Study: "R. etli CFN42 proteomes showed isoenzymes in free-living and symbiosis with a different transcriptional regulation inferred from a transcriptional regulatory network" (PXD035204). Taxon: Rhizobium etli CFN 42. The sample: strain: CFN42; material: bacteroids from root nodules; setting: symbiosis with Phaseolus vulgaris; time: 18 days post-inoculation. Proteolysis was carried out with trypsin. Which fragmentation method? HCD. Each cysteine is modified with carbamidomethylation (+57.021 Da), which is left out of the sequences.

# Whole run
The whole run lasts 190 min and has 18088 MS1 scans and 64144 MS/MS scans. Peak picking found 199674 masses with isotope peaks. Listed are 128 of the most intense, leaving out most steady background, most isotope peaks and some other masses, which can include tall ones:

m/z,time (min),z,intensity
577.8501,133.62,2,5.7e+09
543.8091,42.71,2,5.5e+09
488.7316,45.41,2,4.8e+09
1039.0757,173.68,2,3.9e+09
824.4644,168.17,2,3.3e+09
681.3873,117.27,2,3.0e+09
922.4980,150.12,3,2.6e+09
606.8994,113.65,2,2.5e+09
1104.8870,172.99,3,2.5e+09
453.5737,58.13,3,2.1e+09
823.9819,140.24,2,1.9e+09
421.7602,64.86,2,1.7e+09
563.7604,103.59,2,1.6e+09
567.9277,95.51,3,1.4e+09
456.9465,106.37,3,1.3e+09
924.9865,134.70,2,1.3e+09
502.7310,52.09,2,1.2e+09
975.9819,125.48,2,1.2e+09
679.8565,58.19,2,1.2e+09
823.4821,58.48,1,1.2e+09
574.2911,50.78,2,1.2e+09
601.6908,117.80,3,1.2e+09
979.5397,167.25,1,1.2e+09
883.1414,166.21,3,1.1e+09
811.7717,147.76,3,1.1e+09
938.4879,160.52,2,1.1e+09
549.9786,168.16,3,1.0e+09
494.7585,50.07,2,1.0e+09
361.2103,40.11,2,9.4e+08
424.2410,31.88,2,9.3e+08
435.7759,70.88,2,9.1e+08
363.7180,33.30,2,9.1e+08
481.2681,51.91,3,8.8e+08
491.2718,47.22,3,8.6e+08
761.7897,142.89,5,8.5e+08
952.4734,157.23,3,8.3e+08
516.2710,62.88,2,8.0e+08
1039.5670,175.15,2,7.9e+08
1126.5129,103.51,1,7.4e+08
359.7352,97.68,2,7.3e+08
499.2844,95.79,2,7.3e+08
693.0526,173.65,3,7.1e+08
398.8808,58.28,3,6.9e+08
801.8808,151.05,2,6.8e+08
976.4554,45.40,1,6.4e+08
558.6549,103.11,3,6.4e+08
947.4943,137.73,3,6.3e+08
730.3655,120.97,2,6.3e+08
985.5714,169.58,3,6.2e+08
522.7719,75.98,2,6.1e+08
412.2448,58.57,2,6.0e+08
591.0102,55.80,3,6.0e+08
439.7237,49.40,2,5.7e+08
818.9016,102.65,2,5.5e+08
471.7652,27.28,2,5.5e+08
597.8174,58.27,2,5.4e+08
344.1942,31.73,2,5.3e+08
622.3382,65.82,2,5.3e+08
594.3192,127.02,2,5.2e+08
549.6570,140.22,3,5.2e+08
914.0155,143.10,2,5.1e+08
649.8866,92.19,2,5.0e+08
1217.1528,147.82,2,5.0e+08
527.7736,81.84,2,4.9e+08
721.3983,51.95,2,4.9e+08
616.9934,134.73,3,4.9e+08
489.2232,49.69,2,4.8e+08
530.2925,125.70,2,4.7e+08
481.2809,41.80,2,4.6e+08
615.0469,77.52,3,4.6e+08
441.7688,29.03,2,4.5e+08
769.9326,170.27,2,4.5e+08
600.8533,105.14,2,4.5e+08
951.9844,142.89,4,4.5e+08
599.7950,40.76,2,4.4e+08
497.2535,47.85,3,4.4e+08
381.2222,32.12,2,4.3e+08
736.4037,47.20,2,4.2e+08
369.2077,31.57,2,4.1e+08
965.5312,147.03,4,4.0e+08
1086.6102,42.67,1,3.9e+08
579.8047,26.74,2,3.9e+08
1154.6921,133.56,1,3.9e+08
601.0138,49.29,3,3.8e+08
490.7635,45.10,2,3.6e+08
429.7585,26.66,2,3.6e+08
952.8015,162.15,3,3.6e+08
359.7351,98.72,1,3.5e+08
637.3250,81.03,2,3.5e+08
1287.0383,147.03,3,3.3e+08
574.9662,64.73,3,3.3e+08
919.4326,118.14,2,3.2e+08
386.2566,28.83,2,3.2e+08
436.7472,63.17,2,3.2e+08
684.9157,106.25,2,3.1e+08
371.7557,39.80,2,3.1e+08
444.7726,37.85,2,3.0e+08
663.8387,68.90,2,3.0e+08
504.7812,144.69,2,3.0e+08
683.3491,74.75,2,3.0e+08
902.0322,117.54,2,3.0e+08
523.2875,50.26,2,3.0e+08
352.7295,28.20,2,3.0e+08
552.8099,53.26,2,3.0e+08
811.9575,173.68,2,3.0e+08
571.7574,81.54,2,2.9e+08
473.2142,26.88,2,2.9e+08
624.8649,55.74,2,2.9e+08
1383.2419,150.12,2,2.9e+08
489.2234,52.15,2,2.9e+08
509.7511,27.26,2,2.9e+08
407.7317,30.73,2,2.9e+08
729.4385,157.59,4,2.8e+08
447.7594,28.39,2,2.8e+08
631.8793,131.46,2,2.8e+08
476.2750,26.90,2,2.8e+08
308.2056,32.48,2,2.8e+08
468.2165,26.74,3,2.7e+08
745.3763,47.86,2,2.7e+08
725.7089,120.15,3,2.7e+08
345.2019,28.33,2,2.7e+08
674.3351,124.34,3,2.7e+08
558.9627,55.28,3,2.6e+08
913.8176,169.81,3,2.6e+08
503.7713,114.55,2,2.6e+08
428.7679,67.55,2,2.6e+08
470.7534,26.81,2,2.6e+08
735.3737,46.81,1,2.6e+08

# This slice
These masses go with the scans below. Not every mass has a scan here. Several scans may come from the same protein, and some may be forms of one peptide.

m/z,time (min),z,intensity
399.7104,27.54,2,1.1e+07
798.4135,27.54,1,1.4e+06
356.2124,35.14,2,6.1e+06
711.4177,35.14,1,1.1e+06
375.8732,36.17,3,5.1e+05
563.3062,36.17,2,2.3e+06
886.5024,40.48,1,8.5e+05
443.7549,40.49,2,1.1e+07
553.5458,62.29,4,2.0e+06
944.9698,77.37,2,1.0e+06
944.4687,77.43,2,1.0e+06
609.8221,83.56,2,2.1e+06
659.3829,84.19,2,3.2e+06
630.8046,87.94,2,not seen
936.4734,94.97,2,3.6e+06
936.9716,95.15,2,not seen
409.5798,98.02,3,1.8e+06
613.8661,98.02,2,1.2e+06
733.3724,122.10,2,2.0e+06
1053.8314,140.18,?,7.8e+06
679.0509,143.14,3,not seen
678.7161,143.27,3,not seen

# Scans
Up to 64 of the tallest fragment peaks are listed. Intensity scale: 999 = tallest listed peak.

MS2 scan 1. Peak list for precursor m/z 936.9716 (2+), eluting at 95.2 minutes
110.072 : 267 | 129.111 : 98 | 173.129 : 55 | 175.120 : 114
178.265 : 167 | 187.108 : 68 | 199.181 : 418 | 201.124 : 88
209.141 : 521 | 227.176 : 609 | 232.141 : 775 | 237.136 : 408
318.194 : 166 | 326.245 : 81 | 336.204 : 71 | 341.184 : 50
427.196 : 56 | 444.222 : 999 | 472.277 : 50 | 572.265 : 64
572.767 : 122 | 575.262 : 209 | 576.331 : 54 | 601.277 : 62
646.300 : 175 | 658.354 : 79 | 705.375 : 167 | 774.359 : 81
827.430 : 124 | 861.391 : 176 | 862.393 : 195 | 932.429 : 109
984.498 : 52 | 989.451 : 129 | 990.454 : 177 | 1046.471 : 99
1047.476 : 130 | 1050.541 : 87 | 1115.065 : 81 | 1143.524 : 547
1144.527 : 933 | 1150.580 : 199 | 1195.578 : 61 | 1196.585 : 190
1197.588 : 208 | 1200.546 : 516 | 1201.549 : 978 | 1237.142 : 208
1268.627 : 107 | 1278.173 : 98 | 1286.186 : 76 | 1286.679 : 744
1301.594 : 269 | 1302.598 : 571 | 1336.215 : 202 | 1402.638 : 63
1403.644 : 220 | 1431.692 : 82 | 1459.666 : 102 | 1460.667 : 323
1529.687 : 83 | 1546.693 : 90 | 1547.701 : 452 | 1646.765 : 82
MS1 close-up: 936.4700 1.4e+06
Assignments: y1 = 175.120; y2 = 232.141; y4 = 444.222; y5 = 575.262; y6 = 646.300; y7 = 774.359; y8 = 861.391; y9 = 932.429; y10 = 989.451; y11 = 1046.471; y12 = 1143.524; y12++ = 572.265; y13 = 1200.546; y14 = 1301.594; y15 = 1402.638; y16 = 1459.666; y17 = 1546.693; b2 = 227.176; b3 = 326.245; y4-NH3 = 427.196; a2 = 199.181; y12++ isotope = 572.767; y8 isotope = 862.393; y10 isotope = 990.454; y11 isotope = 1047.476; y12 isotope = 1144.527; y13 isotope = 1201.549; y14 isotope = 1302.598; y15 isotope = 1403.644; y16 isotope = 1460.667; y17 isotope = 1547.701
Sequences that fit:
1) LLVSGTTGPGGASQAMPDGR at M+1 | 99%
Source protein: Glyoxalase/bleomycin resistance-like protein (RHE_CH02714, Q2K6Q1)

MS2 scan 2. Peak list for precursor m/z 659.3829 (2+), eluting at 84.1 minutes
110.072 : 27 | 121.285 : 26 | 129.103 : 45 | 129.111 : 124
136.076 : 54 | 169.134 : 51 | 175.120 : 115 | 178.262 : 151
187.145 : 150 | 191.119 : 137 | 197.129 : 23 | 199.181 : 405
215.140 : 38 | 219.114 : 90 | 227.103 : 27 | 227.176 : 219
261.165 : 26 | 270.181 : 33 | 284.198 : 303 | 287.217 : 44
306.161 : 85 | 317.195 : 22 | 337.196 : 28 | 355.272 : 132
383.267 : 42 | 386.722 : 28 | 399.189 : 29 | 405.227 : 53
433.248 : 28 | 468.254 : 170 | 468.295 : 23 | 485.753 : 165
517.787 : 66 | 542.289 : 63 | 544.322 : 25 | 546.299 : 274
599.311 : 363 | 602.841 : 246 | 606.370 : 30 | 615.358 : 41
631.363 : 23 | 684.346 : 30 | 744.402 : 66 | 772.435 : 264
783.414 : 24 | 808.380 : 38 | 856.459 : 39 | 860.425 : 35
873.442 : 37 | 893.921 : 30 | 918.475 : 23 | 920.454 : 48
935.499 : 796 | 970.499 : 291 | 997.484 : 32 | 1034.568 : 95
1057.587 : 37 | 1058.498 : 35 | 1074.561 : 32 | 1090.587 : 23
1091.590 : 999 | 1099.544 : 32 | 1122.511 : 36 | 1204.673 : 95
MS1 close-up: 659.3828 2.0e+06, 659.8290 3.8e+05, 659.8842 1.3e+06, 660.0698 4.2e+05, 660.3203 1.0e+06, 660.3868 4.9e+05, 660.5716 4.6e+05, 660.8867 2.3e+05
Assignments: y1 = 175.120; y5 = 544.322; y10 = 1091.590; y10++ = 546.299; y11 = 1204.673; y11++ = 602.841; b2 = 227.176; y10-NH3 = 1074.561; a2 = 199.181
Sequences that fit:
1) ILFIEASAALNR | 35%
Source protein: Probable ATP-binding protein YbiT (RHE_PB00012, Q2K1U2), if the peptide is right

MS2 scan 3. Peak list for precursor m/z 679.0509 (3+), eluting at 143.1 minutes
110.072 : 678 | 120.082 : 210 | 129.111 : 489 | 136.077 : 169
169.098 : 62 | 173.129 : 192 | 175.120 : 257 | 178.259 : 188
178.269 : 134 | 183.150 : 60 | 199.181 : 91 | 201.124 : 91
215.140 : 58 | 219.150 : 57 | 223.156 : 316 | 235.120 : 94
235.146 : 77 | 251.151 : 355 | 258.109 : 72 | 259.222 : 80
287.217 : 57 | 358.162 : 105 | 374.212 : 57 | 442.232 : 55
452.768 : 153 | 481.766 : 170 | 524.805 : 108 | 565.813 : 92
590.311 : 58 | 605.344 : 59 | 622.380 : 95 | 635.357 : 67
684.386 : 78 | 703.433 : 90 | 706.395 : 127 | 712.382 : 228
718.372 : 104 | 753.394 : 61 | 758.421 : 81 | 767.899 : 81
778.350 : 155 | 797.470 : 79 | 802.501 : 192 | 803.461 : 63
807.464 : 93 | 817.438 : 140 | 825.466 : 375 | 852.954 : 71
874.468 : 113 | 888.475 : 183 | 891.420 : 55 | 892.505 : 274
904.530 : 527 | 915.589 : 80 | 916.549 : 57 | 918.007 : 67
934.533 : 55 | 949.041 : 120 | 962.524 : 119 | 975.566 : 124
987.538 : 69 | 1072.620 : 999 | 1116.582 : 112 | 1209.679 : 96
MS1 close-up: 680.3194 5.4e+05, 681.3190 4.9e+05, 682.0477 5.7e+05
Assignments: y1 = 175.120; y8 = 904.530; y8++ = 452.768; y9 = 975.566; y10 = 1072.620; y11 = 1209.679; y11++ = 605.344; y17++ = 892.505; y18++ = 949.041; b2 = 251.151; b7 = 712.382; b8 = 825.466; b9 = 962.524; b9++ = 481.766; b11++ = 565.813; a2 = 223.156; a7 = 684.386; a8 = 797.470; a9 = 934.533; int PA = 169.098; int LT = 215.140; int HP = 235.120; H immonium = 110.072; F immonium = 120.082
Sequences that fit:
1) HLGFSVALHPAPSFAILTR at M+1 | 99%
Source protein: Glyoxalase/bleomycin resistance-like protein (RHE_CH02714, Q2K6Q1)

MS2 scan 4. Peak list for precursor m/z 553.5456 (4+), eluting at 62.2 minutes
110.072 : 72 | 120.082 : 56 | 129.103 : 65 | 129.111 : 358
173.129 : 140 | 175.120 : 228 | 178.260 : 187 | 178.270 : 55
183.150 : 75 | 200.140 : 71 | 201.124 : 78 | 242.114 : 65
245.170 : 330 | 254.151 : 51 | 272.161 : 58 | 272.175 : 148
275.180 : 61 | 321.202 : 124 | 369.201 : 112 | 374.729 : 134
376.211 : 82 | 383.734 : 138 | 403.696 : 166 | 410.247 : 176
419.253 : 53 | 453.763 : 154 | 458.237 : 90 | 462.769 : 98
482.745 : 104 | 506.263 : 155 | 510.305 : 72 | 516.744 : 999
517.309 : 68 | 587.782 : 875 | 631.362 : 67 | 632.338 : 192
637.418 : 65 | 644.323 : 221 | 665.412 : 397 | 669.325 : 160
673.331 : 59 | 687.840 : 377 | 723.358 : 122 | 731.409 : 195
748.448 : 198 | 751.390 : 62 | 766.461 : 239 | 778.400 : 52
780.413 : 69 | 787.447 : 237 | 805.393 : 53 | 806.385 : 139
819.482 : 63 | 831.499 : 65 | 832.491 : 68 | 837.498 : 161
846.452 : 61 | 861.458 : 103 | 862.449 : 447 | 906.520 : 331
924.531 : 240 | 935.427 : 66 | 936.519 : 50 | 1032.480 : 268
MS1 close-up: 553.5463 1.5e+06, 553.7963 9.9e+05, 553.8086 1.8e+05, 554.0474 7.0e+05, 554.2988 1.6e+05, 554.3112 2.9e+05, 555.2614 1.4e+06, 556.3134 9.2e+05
Assignments: y1 = 175.120; y3 = 369.201; y4 = 506.263; y5 = 669.325; y6 = 806.385; y6++ = 403.696; y7 = 935.427; y8 = 1032.480; y8++ = 516.744; y10++ = 587.782; y11++ = 644.323; y12++ = 687.840; y13++ = 723.358; b6 = 665.412; b7 = 766.461; b7++ = 383.734; b8 = 837.498; b8++ = 419.253; b9 = 924.531; b9++ = 462.769; b7-H2O = 748.448; b7-H2O++ = 374.729; b8-H2O = 819.482; b8-H2O++ = 410.247; b9-H2O = 906.520; b9-H2O++ = 453.763; b10-H2O++ = 510.305; a2 = 200.140; a6 = 637.418; int SL-CO = 173.129; int SL = 201.124; int ASL-H2O = 254.151; int ASL = 272.161; H immonium = 110.072
Sequences that fit:
1) NLRPALTASLAAPEHYHGHR | 99%
Source protein: UPF0758 protein RHE_CH01848 (RHE_CH01848, Q2K946)

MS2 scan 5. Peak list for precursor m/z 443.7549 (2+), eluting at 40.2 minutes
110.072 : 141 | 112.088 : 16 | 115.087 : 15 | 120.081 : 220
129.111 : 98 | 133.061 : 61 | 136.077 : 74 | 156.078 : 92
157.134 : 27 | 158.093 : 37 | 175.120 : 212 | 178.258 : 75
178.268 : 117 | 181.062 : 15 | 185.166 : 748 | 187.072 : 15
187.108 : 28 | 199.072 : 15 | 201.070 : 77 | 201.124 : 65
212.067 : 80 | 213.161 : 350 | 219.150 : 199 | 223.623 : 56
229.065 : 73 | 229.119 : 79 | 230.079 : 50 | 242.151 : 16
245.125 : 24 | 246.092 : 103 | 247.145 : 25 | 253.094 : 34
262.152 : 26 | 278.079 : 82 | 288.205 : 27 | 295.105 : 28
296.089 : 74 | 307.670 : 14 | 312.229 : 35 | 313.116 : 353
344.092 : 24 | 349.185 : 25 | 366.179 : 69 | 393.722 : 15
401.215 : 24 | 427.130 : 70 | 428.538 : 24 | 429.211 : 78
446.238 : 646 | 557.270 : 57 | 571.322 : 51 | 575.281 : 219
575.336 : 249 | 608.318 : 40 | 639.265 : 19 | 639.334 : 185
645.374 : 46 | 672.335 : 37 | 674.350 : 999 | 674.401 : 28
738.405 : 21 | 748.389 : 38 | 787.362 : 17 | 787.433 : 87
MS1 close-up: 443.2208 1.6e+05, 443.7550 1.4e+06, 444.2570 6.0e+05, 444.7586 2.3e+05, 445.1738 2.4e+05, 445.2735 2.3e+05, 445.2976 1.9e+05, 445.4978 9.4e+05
Assignments: y1 = 175.120; y2 = 262.152; y3 = 349.185; y4 = 446.238; y4++ = 223.623; y5 = 575.281; y6 = 674.350; y7 = 787.433; b2 = 213.161; b3 = 312.229; y1-NH3 = 158.093; y2-NH3 = 245.125; y4-NH3 = 429.211; y5-H2O = 557.270; a2 = 185.166; int VE-CO = 201.124; int VE = 229.119; R-NH3 immonium = 112.088
Sequences that fit:
1) VIVEPSSR | 99%
Source protein: Hypothetical conserved protein (RHE_CH01737, Q2K9F4)

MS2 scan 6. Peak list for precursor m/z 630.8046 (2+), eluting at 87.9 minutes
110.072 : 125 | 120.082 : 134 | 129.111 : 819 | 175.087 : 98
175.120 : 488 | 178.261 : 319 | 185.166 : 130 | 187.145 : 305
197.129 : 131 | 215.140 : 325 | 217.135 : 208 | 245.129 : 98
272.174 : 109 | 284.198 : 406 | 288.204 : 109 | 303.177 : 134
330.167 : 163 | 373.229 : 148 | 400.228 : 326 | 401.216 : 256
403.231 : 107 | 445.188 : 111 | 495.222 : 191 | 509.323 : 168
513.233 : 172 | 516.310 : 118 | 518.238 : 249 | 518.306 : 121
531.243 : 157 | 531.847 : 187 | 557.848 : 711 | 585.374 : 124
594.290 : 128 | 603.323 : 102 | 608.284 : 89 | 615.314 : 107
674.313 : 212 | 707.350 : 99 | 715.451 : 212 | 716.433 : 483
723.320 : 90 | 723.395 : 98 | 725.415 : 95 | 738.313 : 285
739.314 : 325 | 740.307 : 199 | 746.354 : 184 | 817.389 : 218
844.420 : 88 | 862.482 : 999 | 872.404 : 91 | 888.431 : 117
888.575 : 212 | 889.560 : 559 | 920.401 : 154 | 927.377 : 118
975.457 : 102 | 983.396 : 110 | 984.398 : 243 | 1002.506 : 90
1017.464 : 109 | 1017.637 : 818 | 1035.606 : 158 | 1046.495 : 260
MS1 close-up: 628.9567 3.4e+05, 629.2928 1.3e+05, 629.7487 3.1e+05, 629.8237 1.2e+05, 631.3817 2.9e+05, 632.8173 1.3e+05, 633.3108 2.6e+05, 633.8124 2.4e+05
Assignments: y1 = 175.120; y3 = 401.216; y5 = 615.314; y6 = 746.354; y7 = 817.389; y8 = 888.431; y9 = 1017.464; a2 = 215.140
Sequences that fit:
1) ELEAAMVDPER at M+1 | 90%
Source protein: Probable ATP-binding protein YbiT (RHE_PB00012, Q2K1U2)

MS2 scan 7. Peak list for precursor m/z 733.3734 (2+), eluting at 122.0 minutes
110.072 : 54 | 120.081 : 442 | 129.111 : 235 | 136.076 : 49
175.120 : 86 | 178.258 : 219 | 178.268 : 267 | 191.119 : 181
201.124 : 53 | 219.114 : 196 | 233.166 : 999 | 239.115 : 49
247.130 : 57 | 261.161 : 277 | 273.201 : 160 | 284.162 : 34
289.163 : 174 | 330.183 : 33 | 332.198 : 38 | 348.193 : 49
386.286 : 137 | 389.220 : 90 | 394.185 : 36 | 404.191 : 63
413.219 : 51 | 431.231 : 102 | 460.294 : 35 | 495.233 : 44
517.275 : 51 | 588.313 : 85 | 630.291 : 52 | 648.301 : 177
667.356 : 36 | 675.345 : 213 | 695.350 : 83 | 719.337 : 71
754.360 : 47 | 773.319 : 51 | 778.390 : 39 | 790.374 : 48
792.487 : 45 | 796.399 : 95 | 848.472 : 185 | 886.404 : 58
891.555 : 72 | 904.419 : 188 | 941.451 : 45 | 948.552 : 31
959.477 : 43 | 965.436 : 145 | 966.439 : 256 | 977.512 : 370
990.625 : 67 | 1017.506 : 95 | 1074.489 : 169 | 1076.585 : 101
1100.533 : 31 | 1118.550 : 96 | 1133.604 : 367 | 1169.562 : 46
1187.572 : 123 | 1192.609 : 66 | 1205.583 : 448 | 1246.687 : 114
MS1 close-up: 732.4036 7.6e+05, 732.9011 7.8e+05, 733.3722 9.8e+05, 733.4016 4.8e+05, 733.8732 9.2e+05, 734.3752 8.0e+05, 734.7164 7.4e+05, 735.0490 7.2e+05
Assignments: y2 = 247.130; y5 = 648.301; y6 = 719.337; y7 = 790.374; y8 = 904.419; y9 = 1017.506; y10 = 1118.550; y11 = 1205.583; b2 = 261.161; b3 = 348.193; y5-H2O = 630.291; y8-H2O = 886.404; y10-H2O = 1100.533; y11-H2O = 1187.572; b3-H2O = 330.183; b4-H2O = 431.231; a2 = 233.166; int IS = 201.124; int HT = 239.115; int NAAH = 394.185; H immonium = 110.072; F immonium = 120.081; Y immonium = 136.076
Sequences that fit:
1) FISTINAAHTYDI | 99%
Source protein: Probable amino acid ABC transporter, ATP-binding protein (RHE_CH04004, Q2K338)

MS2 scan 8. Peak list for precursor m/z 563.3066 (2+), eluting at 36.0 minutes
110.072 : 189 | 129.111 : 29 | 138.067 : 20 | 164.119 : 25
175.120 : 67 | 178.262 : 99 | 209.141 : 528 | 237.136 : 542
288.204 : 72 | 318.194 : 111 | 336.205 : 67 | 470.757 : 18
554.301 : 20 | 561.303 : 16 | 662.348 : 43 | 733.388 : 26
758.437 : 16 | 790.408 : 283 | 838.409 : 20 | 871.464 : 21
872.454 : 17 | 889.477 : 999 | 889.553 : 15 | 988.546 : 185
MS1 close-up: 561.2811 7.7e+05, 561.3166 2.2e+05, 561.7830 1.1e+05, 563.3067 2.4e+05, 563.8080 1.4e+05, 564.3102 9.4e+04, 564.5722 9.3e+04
Assignments: y1 = 175.120; y2 = 288.204; y5 = 561.303; y6 = 662.348; y7 = 733.388; y8 = 790.408; y9 = 889.477; y10 = 988.546; b2 = 237.136; b3 = 336.205; b9 = 838.409; y9-H2O = 871.464; y9-NH3 = 872.454; b3-H2O = 318.194; a2 = 209.141; parent-H2O++ = 554.301; H immonium = 110.072
Sequences that fit:
1) HVVGATSGELR | 99%
Source protein: Nitrogen fixation protein (nifUch2, Q2K855)

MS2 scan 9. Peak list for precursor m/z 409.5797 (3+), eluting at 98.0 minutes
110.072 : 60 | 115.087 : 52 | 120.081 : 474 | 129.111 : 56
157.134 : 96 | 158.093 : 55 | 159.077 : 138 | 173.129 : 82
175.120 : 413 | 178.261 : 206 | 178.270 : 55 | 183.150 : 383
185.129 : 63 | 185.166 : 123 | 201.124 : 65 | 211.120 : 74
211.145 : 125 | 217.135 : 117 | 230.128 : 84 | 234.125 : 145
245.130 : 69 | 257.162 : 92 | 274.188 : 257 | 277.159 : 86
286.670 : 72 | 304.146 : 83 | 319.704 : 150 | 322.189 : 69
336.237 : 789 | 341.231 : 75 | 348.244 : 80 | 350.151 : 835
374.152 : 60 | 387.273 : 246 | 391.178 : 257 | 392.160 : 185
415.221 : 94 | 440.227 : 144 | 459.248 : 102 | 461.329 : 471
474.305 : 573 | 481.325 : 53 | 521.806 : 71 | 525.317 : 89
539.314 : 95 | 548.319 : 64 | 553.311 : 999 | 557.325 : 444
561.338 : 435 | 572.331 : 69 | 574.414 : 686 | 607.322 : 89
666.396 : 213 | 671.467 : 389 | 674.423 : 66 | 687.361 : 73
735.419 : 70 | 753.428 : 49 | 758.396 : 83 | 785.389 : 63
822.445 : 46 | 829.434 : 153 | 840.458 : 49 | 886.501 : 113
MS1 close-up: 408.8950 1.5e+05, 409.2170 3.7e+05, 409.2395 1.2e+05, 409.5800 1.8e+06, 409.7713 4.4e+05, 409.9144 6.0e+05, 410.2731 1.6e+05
Assignments: y1 = 175.120; y2 = 274.188; y3 = 387.273; y4 = 474.305; y5 = 561.338; y6 = 674.423; y8 = 886.501; y9++ = 521.806; y10++ = 557.325; b2 = 185.129; b3 = 341.231; b5 = 553.311; b5++ = 277.159; b6 = 666.396; b7 = 753.428; b8 = 840.458; y1-NH3 = 158.093; y2-NH3 = 257.162; y10-H2O++ = 548.319; b7-H2O = 735.419; b8-H2O = 822.445; a2 = 157.134; a5 = 525.317; int ARPD = 440.227
Sequences that fit:
1) LARPDLSSLVR | 99%
Source protein: Probable amino acid ABC transporter, substrate-binding protein (RHE_CH00533, Q2KCT5)
Another precursor seems to contribute: DAPIAADIHFR, 3+, precursor 409.22. Ions: y2 = 322.189; y3 = 459.248; y4 = 572.331; y5 = 687.361; y6 = 758.396; y7 = 829.434

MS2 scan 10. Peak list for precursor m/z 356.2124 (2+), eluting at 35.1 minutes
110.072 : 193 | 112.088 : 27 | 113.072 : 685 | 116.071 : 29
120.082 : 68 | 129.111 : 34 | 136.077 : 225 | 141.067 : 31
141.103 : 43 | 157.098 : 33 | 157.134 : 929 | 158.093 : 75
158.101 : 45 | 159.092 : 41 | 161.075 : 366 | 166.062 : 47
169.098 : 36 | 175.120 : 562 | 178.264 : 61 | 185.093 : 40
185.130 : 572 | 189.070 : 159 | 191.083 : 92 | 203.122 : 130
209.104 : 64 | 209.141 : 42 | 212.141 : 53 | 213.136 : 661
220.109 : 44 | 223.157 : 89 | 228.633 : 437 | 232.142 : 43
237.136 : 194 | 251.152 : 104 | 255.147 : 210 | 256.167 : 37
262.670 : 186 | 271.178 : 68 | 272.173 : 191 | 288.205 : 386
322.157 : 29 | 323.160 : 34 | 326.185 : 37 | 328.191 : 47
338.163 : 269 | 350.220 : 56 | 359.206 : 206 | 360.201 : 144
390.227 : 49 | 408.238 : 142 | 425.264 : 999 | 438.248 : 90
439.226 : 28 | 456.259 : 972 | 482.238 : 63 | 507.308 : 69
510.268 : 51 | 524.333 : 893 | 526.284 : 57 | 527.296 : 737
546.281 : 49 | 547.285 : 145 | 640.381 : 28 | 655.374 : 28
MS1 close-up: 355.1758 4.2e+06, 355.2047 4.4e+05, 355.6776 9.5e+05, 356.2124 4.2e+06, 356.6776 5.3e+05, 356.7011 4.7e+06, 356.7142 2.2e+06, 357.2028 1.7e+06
Assignments: y1 = 175.120; y2 = 272.173; y3 = 359.206; y4 = 456.259; y4++ = 228.633; y5 = 527.296; y6 = 640.381; b2 = 185.130; b3 = 256.167; y1-NH3 = 158.093; y2-NH3 = 255.147; y4-H2O = 438.248; y5-NH3 = 510.268; a2 = 157.134; int AP-CO = 141.103; int PS-CO = 157.098; int AP = 169.098; int PS = 185.093; R-NH3 immonium = 112.088
Sequences that fit:
1) ALAPSPR | 99%
Source protein: Probable amino acid ABC transporter, ATP-binding protein (RHE_CH04004, Q2K338)

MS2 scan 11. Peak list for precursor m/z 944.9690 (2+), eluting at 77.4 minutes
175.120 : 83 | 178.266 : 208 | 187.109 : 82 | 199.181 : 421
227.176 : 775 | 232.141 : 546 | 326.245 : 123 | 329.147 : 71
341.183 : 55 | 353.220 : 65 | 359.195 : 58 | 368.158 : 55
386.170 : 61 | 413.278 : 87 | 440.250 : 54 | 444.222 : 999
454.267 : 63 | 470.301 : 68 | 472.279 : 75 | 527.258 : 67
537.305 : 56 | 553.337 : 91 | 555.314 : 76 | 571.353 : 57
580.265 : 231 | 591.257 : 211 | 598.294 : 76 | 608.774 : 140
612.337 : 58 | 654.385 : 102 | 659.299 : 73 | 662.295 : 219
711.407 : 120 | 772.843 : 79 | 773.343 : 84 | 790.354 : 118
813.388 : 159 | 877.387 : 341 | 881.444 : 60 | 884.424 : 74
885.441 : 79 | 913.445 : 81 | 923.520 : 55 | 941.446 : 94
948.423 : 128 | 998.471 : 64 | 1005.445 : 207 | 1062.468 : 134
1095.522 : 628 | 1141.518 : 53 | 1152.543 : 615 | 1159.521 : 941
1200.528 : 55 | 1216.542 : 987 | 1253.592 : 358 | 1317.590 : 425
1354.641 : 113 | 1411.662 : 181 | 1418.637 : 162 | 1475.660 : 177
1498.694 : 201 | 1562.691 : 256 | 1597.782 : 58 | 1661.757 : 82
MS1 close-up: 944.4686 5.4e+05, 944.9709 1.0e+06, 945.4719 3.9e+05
Assignments: y1 = 175.120; y2 = 232.141; y4 = 444.222; y5 = 591.257; y6 = 662.295; y7 = 790.354; y8 = 877.387; y9 = 948.423; y10 = 1005.445; y11 = 1062.468; y12 = 1159.521; y12++ = 580.265; y13 = 1216.542; y13++ = 608.774; y14 = 1317.590; y14++ = 659.299; y15 = 1418.637; y16 = 1475.660; y17 = 1562.691; y18 = 1661.757; b2 = 227.176; b3 = 326.245; b4 = 413.278; b5 = 470.301; b6 = 571.353; y5-CH4SO = 527.258; y6-CH4SO = 598.294; y8-CH4SO = 813.388; y9-CH4SO = 884.424; y10-CH4SO = 941.446; y11-CH4SO = 998.471; y12-CH4SO = 1095.522; y12-H2O = 1141.518; y13-CH4SO = 1152.543; y14-CH4SO = 1253.592; y15-CH4SO = 1354.641; y16-CH4SO = 1411.662; y17-CH4SO = 1498.694; y17-H2O++ = 772.843; y17-NH3++ = 773.343; b6-H2O = 553.337; b7-H2O = 654.385; b8-H2O = 711.407; a2 = 199.181; int VS = 187.109
Sequences that fit:
1) LLVSGTTGPGGASQAM(ox)PDGR at M+1 | 99%
Source protein: Glyoxalase/bleomycin resistance-like protein (RHE_CH02714, Q2K6Q1)

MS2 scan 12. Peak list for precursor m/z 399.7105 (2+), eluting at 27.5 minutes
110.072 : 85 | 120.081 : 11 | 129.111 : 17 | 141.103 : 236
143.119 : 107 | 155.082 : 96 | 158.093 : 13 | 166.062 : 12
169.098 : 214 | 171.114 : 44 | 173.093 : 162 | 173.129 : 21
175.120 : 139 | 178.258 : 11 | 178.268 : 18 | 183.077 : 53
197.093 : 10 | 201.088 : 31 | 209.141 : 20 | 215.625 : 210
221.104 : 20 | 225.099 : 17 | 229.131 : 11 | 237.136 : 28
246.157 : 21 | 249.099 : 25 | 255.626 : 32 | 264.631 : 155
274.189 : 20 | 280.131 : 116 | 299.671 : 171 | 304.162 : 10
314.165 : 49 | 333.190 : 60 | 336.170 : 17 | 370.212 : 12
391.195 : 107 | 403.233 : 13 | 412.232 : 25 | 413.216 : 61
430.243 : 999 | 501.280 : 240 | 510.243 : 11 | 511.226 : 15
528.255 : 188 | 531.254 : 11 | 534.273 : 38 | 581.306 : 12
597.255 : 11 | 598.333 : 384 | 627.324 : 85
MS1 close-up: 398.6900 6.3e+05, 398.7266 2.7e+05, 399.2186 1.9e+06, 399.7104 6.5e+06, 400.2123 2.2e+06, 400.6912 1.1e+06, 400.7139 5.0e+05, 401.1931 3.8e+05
Assignments: y1 = 175.120; y2 = 246.157; y3 = 333.190; y4 = 430.243; y4++ = 215.625; y5 = 501.280; y6 = 598.333; y6++ = 299.671; b2 = 201.088; y1-NH3 = 158.093; y2-NH3 = 229.131; y4-H2O = 412.232; y4-NH3 = 413.216; y6-NH3 = 581.306; b2-H2O = 183.077; b3-H2O = 280.131; a2 = 173.093; parent-NH3++ = 391.195; int AP-CO = 141.103; int AP = 169.098
Sequences that fit:
1) EAPAPSAR | 99%
Source protein: Hypothetical conserved protein (RHE_CH01737, Q2K9F4)

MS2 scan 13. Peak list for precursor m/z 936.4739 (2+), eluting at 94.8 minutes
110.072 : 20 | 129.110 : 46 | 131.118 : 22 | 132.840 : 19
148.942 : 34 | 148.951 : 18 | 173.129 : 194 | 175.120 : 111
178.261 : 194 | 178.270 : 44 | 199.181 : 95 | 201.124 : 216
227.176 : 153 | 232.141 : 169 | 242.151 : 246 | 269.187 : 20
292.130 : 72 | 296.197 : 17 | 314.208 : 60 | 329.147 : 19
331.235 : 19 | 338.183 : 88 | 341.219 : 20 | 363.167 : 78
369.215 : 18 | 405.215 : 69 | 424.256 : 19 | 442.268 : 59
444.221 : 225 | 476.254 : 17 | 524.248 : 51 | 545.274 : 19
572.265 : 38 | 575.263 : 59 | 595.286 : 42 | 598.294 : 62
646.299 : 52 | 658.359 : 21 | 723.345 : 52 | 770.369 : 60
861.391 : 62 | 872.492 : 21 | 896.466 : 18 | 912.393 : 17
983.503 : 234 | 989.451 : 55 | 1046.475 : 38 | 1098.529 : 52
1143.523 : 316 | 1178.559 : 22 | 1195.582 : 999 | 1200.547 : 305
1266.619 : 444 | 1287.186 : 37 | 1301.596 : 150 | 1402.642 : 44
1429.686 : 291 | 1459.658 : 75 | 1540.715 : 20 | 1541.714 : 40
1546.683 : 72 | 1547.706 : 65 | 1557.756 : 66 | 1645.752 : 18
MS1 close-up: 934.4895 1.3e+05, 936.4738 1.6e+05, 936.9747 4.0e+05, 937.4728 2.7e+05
Assignments: y1 = 175.120; y2 = 232.141; y4 = 444.221; y5 = 575.263; y6 = 646.299; y8 = 861.391; y10 = 989.451; y11 = 1046.475; y12 = 1143.523; y12++ = 572.265; y13 = 1200.547; y14 = 1301.596; y15 = 1402.642; y16 = 1459.658; y17 = 1546.683; y18 = 1645.752; b2 = 227.176; a2 = 199.181
Sequences that fit:
1) LLVSGTTGPGGASQAMPDGR | 99%
Source protein: Glyoxalase/bleomycin resistance-like protein (RHE_CH02714, Q2K6Q1)

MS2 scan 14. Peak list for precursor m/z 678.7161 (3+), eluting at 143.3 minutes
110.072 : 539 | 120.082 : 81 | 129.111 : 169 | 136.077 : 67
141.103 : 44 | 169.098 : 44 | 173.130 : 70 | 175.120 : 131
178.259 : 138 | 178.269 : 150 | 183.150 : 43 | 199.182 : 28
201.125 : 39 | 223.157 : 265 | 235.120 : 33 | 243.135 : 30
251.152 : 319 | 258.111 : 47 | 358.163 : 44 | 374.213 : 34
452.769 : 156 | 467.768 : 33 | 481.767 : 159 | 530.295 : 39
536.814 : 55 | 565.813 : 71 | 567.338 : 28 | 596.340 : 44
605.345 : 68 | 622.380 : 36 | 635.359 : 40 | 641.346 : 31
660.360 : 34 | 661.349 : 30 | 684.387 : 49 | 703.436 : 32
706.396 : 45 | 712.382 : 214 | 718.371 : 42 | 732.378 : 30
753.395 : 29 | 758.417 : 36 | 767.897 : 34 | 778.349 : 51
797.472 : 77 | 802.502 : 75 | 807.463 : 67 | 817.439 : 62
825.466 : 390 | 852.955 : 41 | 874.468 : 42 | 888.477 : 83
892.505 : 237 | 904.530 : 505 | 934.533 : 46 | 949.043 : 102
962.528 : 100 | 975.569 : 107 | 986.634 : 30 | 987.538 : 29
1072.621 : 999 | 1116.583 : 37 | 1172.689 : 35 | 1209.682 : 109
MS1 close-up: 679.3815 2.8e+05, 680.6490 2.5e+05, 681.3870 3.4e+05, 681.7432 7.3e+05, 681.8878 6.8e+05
Assignments: y1 = 175.120; y8 = 904.530; y8++ = 452.769; y9 = 975.569; y10 = 1072.621; y10++ = 536.814; y11 = 1209.682; y11++ = 605.345; y17++ = 892.505; y18++ = 949.043; b2 = 251.152; b6 = 641.346; b7 = 712.382; b8 = 825.466; b9 = 962.528; b9++ = 481.767; b10++ = 530.295; b11++ = 565.813; y11-H2O++ = 596.340; a2 = 223.157; a7 = 684.387; a8 = 797.472; a9 = 934.533; int PA-CO = 141.103; int PA = 169.098; int HP = 235.120; H immonium = 110.072; F immonium = 120.082
Sequences that fit:
1) HLGFSVALHPAPSFAILTR | 99%
Source protein: Glyoxalase/bleomycin resistance-like protein (RHE_CH02714, Q2K6Q1)

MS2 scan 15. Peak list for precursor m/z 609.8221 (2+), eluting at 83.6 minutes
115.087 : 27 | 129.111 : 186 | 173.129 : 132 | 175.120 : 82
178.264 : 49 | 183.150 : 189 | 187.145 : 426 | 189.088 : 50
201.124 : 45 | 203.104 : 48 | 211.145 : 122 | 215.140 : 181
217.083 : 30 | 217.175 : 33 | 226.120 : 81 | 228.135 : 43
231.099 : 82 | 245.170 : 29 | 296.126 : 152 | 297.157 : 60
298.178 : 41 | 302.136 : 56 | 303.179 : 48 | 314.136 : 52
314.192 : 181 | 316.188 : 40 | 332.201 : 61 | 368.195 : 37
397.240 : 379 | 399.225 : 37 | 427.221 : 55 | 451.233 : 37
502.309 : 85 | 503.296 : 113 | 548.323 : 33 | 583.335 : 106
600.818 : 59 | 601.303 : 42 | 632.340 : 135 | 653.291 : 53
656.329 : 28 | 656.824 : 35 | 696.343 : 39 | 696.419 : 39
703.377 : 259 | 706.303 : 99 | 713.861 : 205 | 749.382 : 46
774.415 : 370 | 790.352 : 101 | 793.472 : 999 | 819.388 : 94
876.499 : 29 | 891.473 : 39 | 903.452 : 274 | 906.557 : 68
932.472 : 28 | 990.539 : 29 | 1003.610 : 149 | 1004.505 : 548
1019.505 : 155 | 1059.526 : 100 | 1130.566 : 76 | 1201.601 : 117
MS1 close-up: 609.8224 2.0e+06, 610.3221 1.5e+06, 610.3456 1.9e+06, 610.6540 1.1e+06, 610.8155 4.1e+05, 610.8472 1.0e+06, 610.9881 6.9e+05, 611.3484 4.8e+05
Assignments: y1 = 175.120; y3 = 303.179; y5 = 503.296; y6 = 632.340; y7 = 703.377; y8 = 774.415; y9 = 903.452; y10 = 1004.505; b2 = 215.140; b3 = 316.188; b3-H2O = 298.178; b4-H2O = 427.221; a2 = 187.145; parent-H2O++ = 600.818; int TEA = 302.136
Sequences that fit:
1) TLTEAAESLGAR | 99%
Source protein: Probable ABC transporter, permease protein (RHE_CH02892, Q2K676)

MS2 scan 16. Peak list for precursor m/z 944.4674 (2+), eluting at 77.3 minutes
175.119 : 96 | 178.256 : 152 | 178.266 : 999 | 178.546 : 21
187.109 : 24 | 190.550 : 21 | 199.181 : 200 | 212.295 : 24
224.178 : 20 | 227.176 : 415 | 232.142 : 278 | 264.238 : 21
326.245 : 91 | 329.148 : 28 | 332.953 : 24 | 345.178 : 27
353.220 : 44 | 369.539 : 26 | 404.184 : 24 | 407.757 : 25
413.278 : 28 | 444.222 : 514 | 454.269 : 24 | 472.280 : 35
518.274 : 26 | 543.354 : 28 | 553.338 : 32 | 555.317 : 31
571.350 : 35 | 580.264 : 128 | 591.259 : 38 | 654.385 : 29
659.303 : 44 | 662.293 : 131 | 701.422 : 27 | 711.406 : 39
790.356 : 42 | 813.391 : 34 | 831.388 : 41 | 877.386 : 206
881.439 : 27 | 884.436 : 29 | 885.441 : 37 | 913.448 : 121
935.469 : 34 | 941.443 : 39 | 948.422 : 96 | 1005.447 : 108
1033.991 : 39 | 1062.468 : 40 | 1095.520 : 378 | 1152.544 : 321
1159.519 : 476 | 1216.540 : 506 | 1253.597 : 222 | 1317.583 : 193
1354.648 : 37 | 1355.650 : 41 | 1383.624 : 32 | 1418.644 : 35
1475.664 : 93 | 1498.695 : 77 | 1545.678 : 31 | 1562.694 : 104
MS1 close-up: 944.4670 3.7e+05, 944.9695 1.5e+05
Against scan 13, this peptide measures about 15.99 Da heavier. Shared peaks include that scan's b2, y1, y2 and y4. Moved by the same mass: scan 13's y5 to 591.259, y6 to 662.293, y8 to 877.386, y10 to 1005.447, y11 to 1062.468.
Assignments: y1 = 175.119; y2 = 232.142; y4 = 444.222; y5 = 591.259; y6 = 662.293; y7 = 790.356; y8 = 877.386; y9 = 948.422; y10 = 1005.447; y11 = 1062.468; y12 = 1159.519; y12++ = 580.264; y13 = 1216.540; y14 = 1317.583; y14++ = 659.303; y15 = 1418.644; y16 = 1475.664; y17 = 1562.694; y18++ = 831.388; b2 = 227.176; b3 = 326.245; b4 = 413.278; b6 = 571.350; y8-CH4SO = 813.391; y10-CH4SO = 941.443; y12-CH4SO = 1095.520; y13-CH4SO = 1152.544; y14-CH4SO = 1253.597; y15-CH4SO = 1354.648; y17-CH4SO = 1498.695; y17-NH3 = 1545.678; b6-H2O = 553.338; b7-H2O = 654.385; b8-H2O = 711.406; a2 = 199.181; a6 = 543.354; parent-H2O++ = 935.469; int VS = 187.109; int VSGT = 345.178; y15-CH4SO isotope = 1355.650
Sequences that fit:
1) LLVSGTTGPGGASQAM(ox)PDGR | 99%
Source protein: Glyoxalase/bleomycin resistance-like protein (RHE_CH02714, Q2K6Q1)

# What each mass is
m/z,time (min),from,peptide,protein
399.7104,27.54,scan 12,EAPAPSAR,Hypothetical conserved protein (Q2K9F4)
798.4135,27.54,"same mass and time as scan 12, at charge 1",EAPAPSAR,Hypothetical conserved protein (Q2K9F4)
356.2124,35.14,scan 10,ALAPSPR,"Probable amino acid ABC transporter, ATP-binding protein (Q2K338)"
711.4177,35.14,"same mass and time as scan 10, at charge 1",ALAPSPR,"Probable amino acid ABC transporter, ATP-binding protein (Q2K338)"
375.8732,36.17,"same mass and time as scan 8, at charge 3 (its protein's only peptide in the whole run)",HVVGATSGELR,nifUch2 (rests on one peptide)
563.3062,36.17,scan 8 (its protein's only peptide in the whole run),HVVGATSGELR,nifUch2 (rests on one peptide)
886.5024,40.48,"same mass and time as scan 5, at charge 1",VIVEPSSR,Hypothetical conserved protein (Q2K9F4)
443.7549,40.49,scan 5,VIVEPSSR,Hypothetical conserved protein (Q2K9F4)
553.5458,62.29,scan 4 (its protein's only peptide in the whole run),NLRPALTASLAAPEHYHGHR,RHE_CH01848 (rests on one peptide)
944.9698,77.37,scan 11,LLVSGTTGPGGASQAM(ox)PDGR at M+1,Glyoxalase/bleomycin resistance-like protein (Q2K6Q1)
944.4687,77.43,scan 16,LLVSGTTGPGGASQAM(ox)PDGR,Glyoxalase/bleomycin resistance-like protein (Q2K6Q1)
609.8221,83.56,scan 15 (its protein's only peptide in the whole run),TLTEAAESLGAR,"Probable ABC transporter, permease protein (Q2K676) (rests on one peptide)"
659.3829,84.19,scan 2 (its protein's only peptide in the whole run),ILFIEASAALNR (only a guess),"Probable ATP-binding protein YbiT (Q2K1U2), if the peptide is right (rests on one peptide)"
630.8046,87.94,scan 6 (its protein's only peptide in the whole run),ELEAAMVDPER at M+1,Probable ATP-binding protein YbiT (Q2K1U2) (rests on one peptide)
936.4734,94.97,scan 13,LLVSGTTGPGGASQAMPDGR,Glyoxalase/bleomycin resistance-like protein (Q2K6Q1)
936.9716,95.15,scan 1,LLVSGTTGPGGASQAMPDGR at M+1,Glyoxalase/bleomycin resistance-like protein (Q2K6Q1)
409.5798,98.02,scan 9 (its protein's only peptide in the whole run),LARPDLSSLVR,"Probable amino acid ABC transporter, substrate-binding protein (Q2KCT5) (rests on one peptide)"
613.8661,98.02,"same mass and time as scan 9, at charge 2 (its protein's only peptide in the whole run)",LARPDLSSLVR,"Probable amino acid ABC transporter, substrate-binding protein (Q2KCT5) (rests on one peptide)"
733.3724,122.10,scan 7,FISTINAAHTYDI,"Probable amino acid ABC transporter, ATP-binding protein (Q2K338)"
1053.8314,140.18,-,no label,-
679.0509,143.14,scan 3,HLGFSVALHPAPSFAILTR at M+1,Glyoxalase/bleomycin resistance-like protein (Q2K6Q1)
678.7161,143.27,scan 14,HLGFSVALHPAPSFAILTR,Glyoxalase/bleomycin resistance-like protein (Q2K6Q1)

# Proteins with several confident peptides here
- Scans 1, 3, 11, 13, 14 and 16: 2 peptides of Glyoxalase/bleomycin resistance-like protein (RHE_CH02714, Q2K6Q1). These scans cover residues 23-41 and 46-65 of its 127 residues.
- Scans 5 and 12: 2 peptides of Hypothetical conserved protein (RHE_CH01737, Q2K9F4). These scans cover residues 223-230 and 268-275 of its 282 residues.
- Scans 7 and 10: 2 peptides of Probable amino acid ABC transporter, ATP-binding protein (RHE_CH04004, Q2K338). These scans cover residues 113-119 and 198-210 of its 210 residues.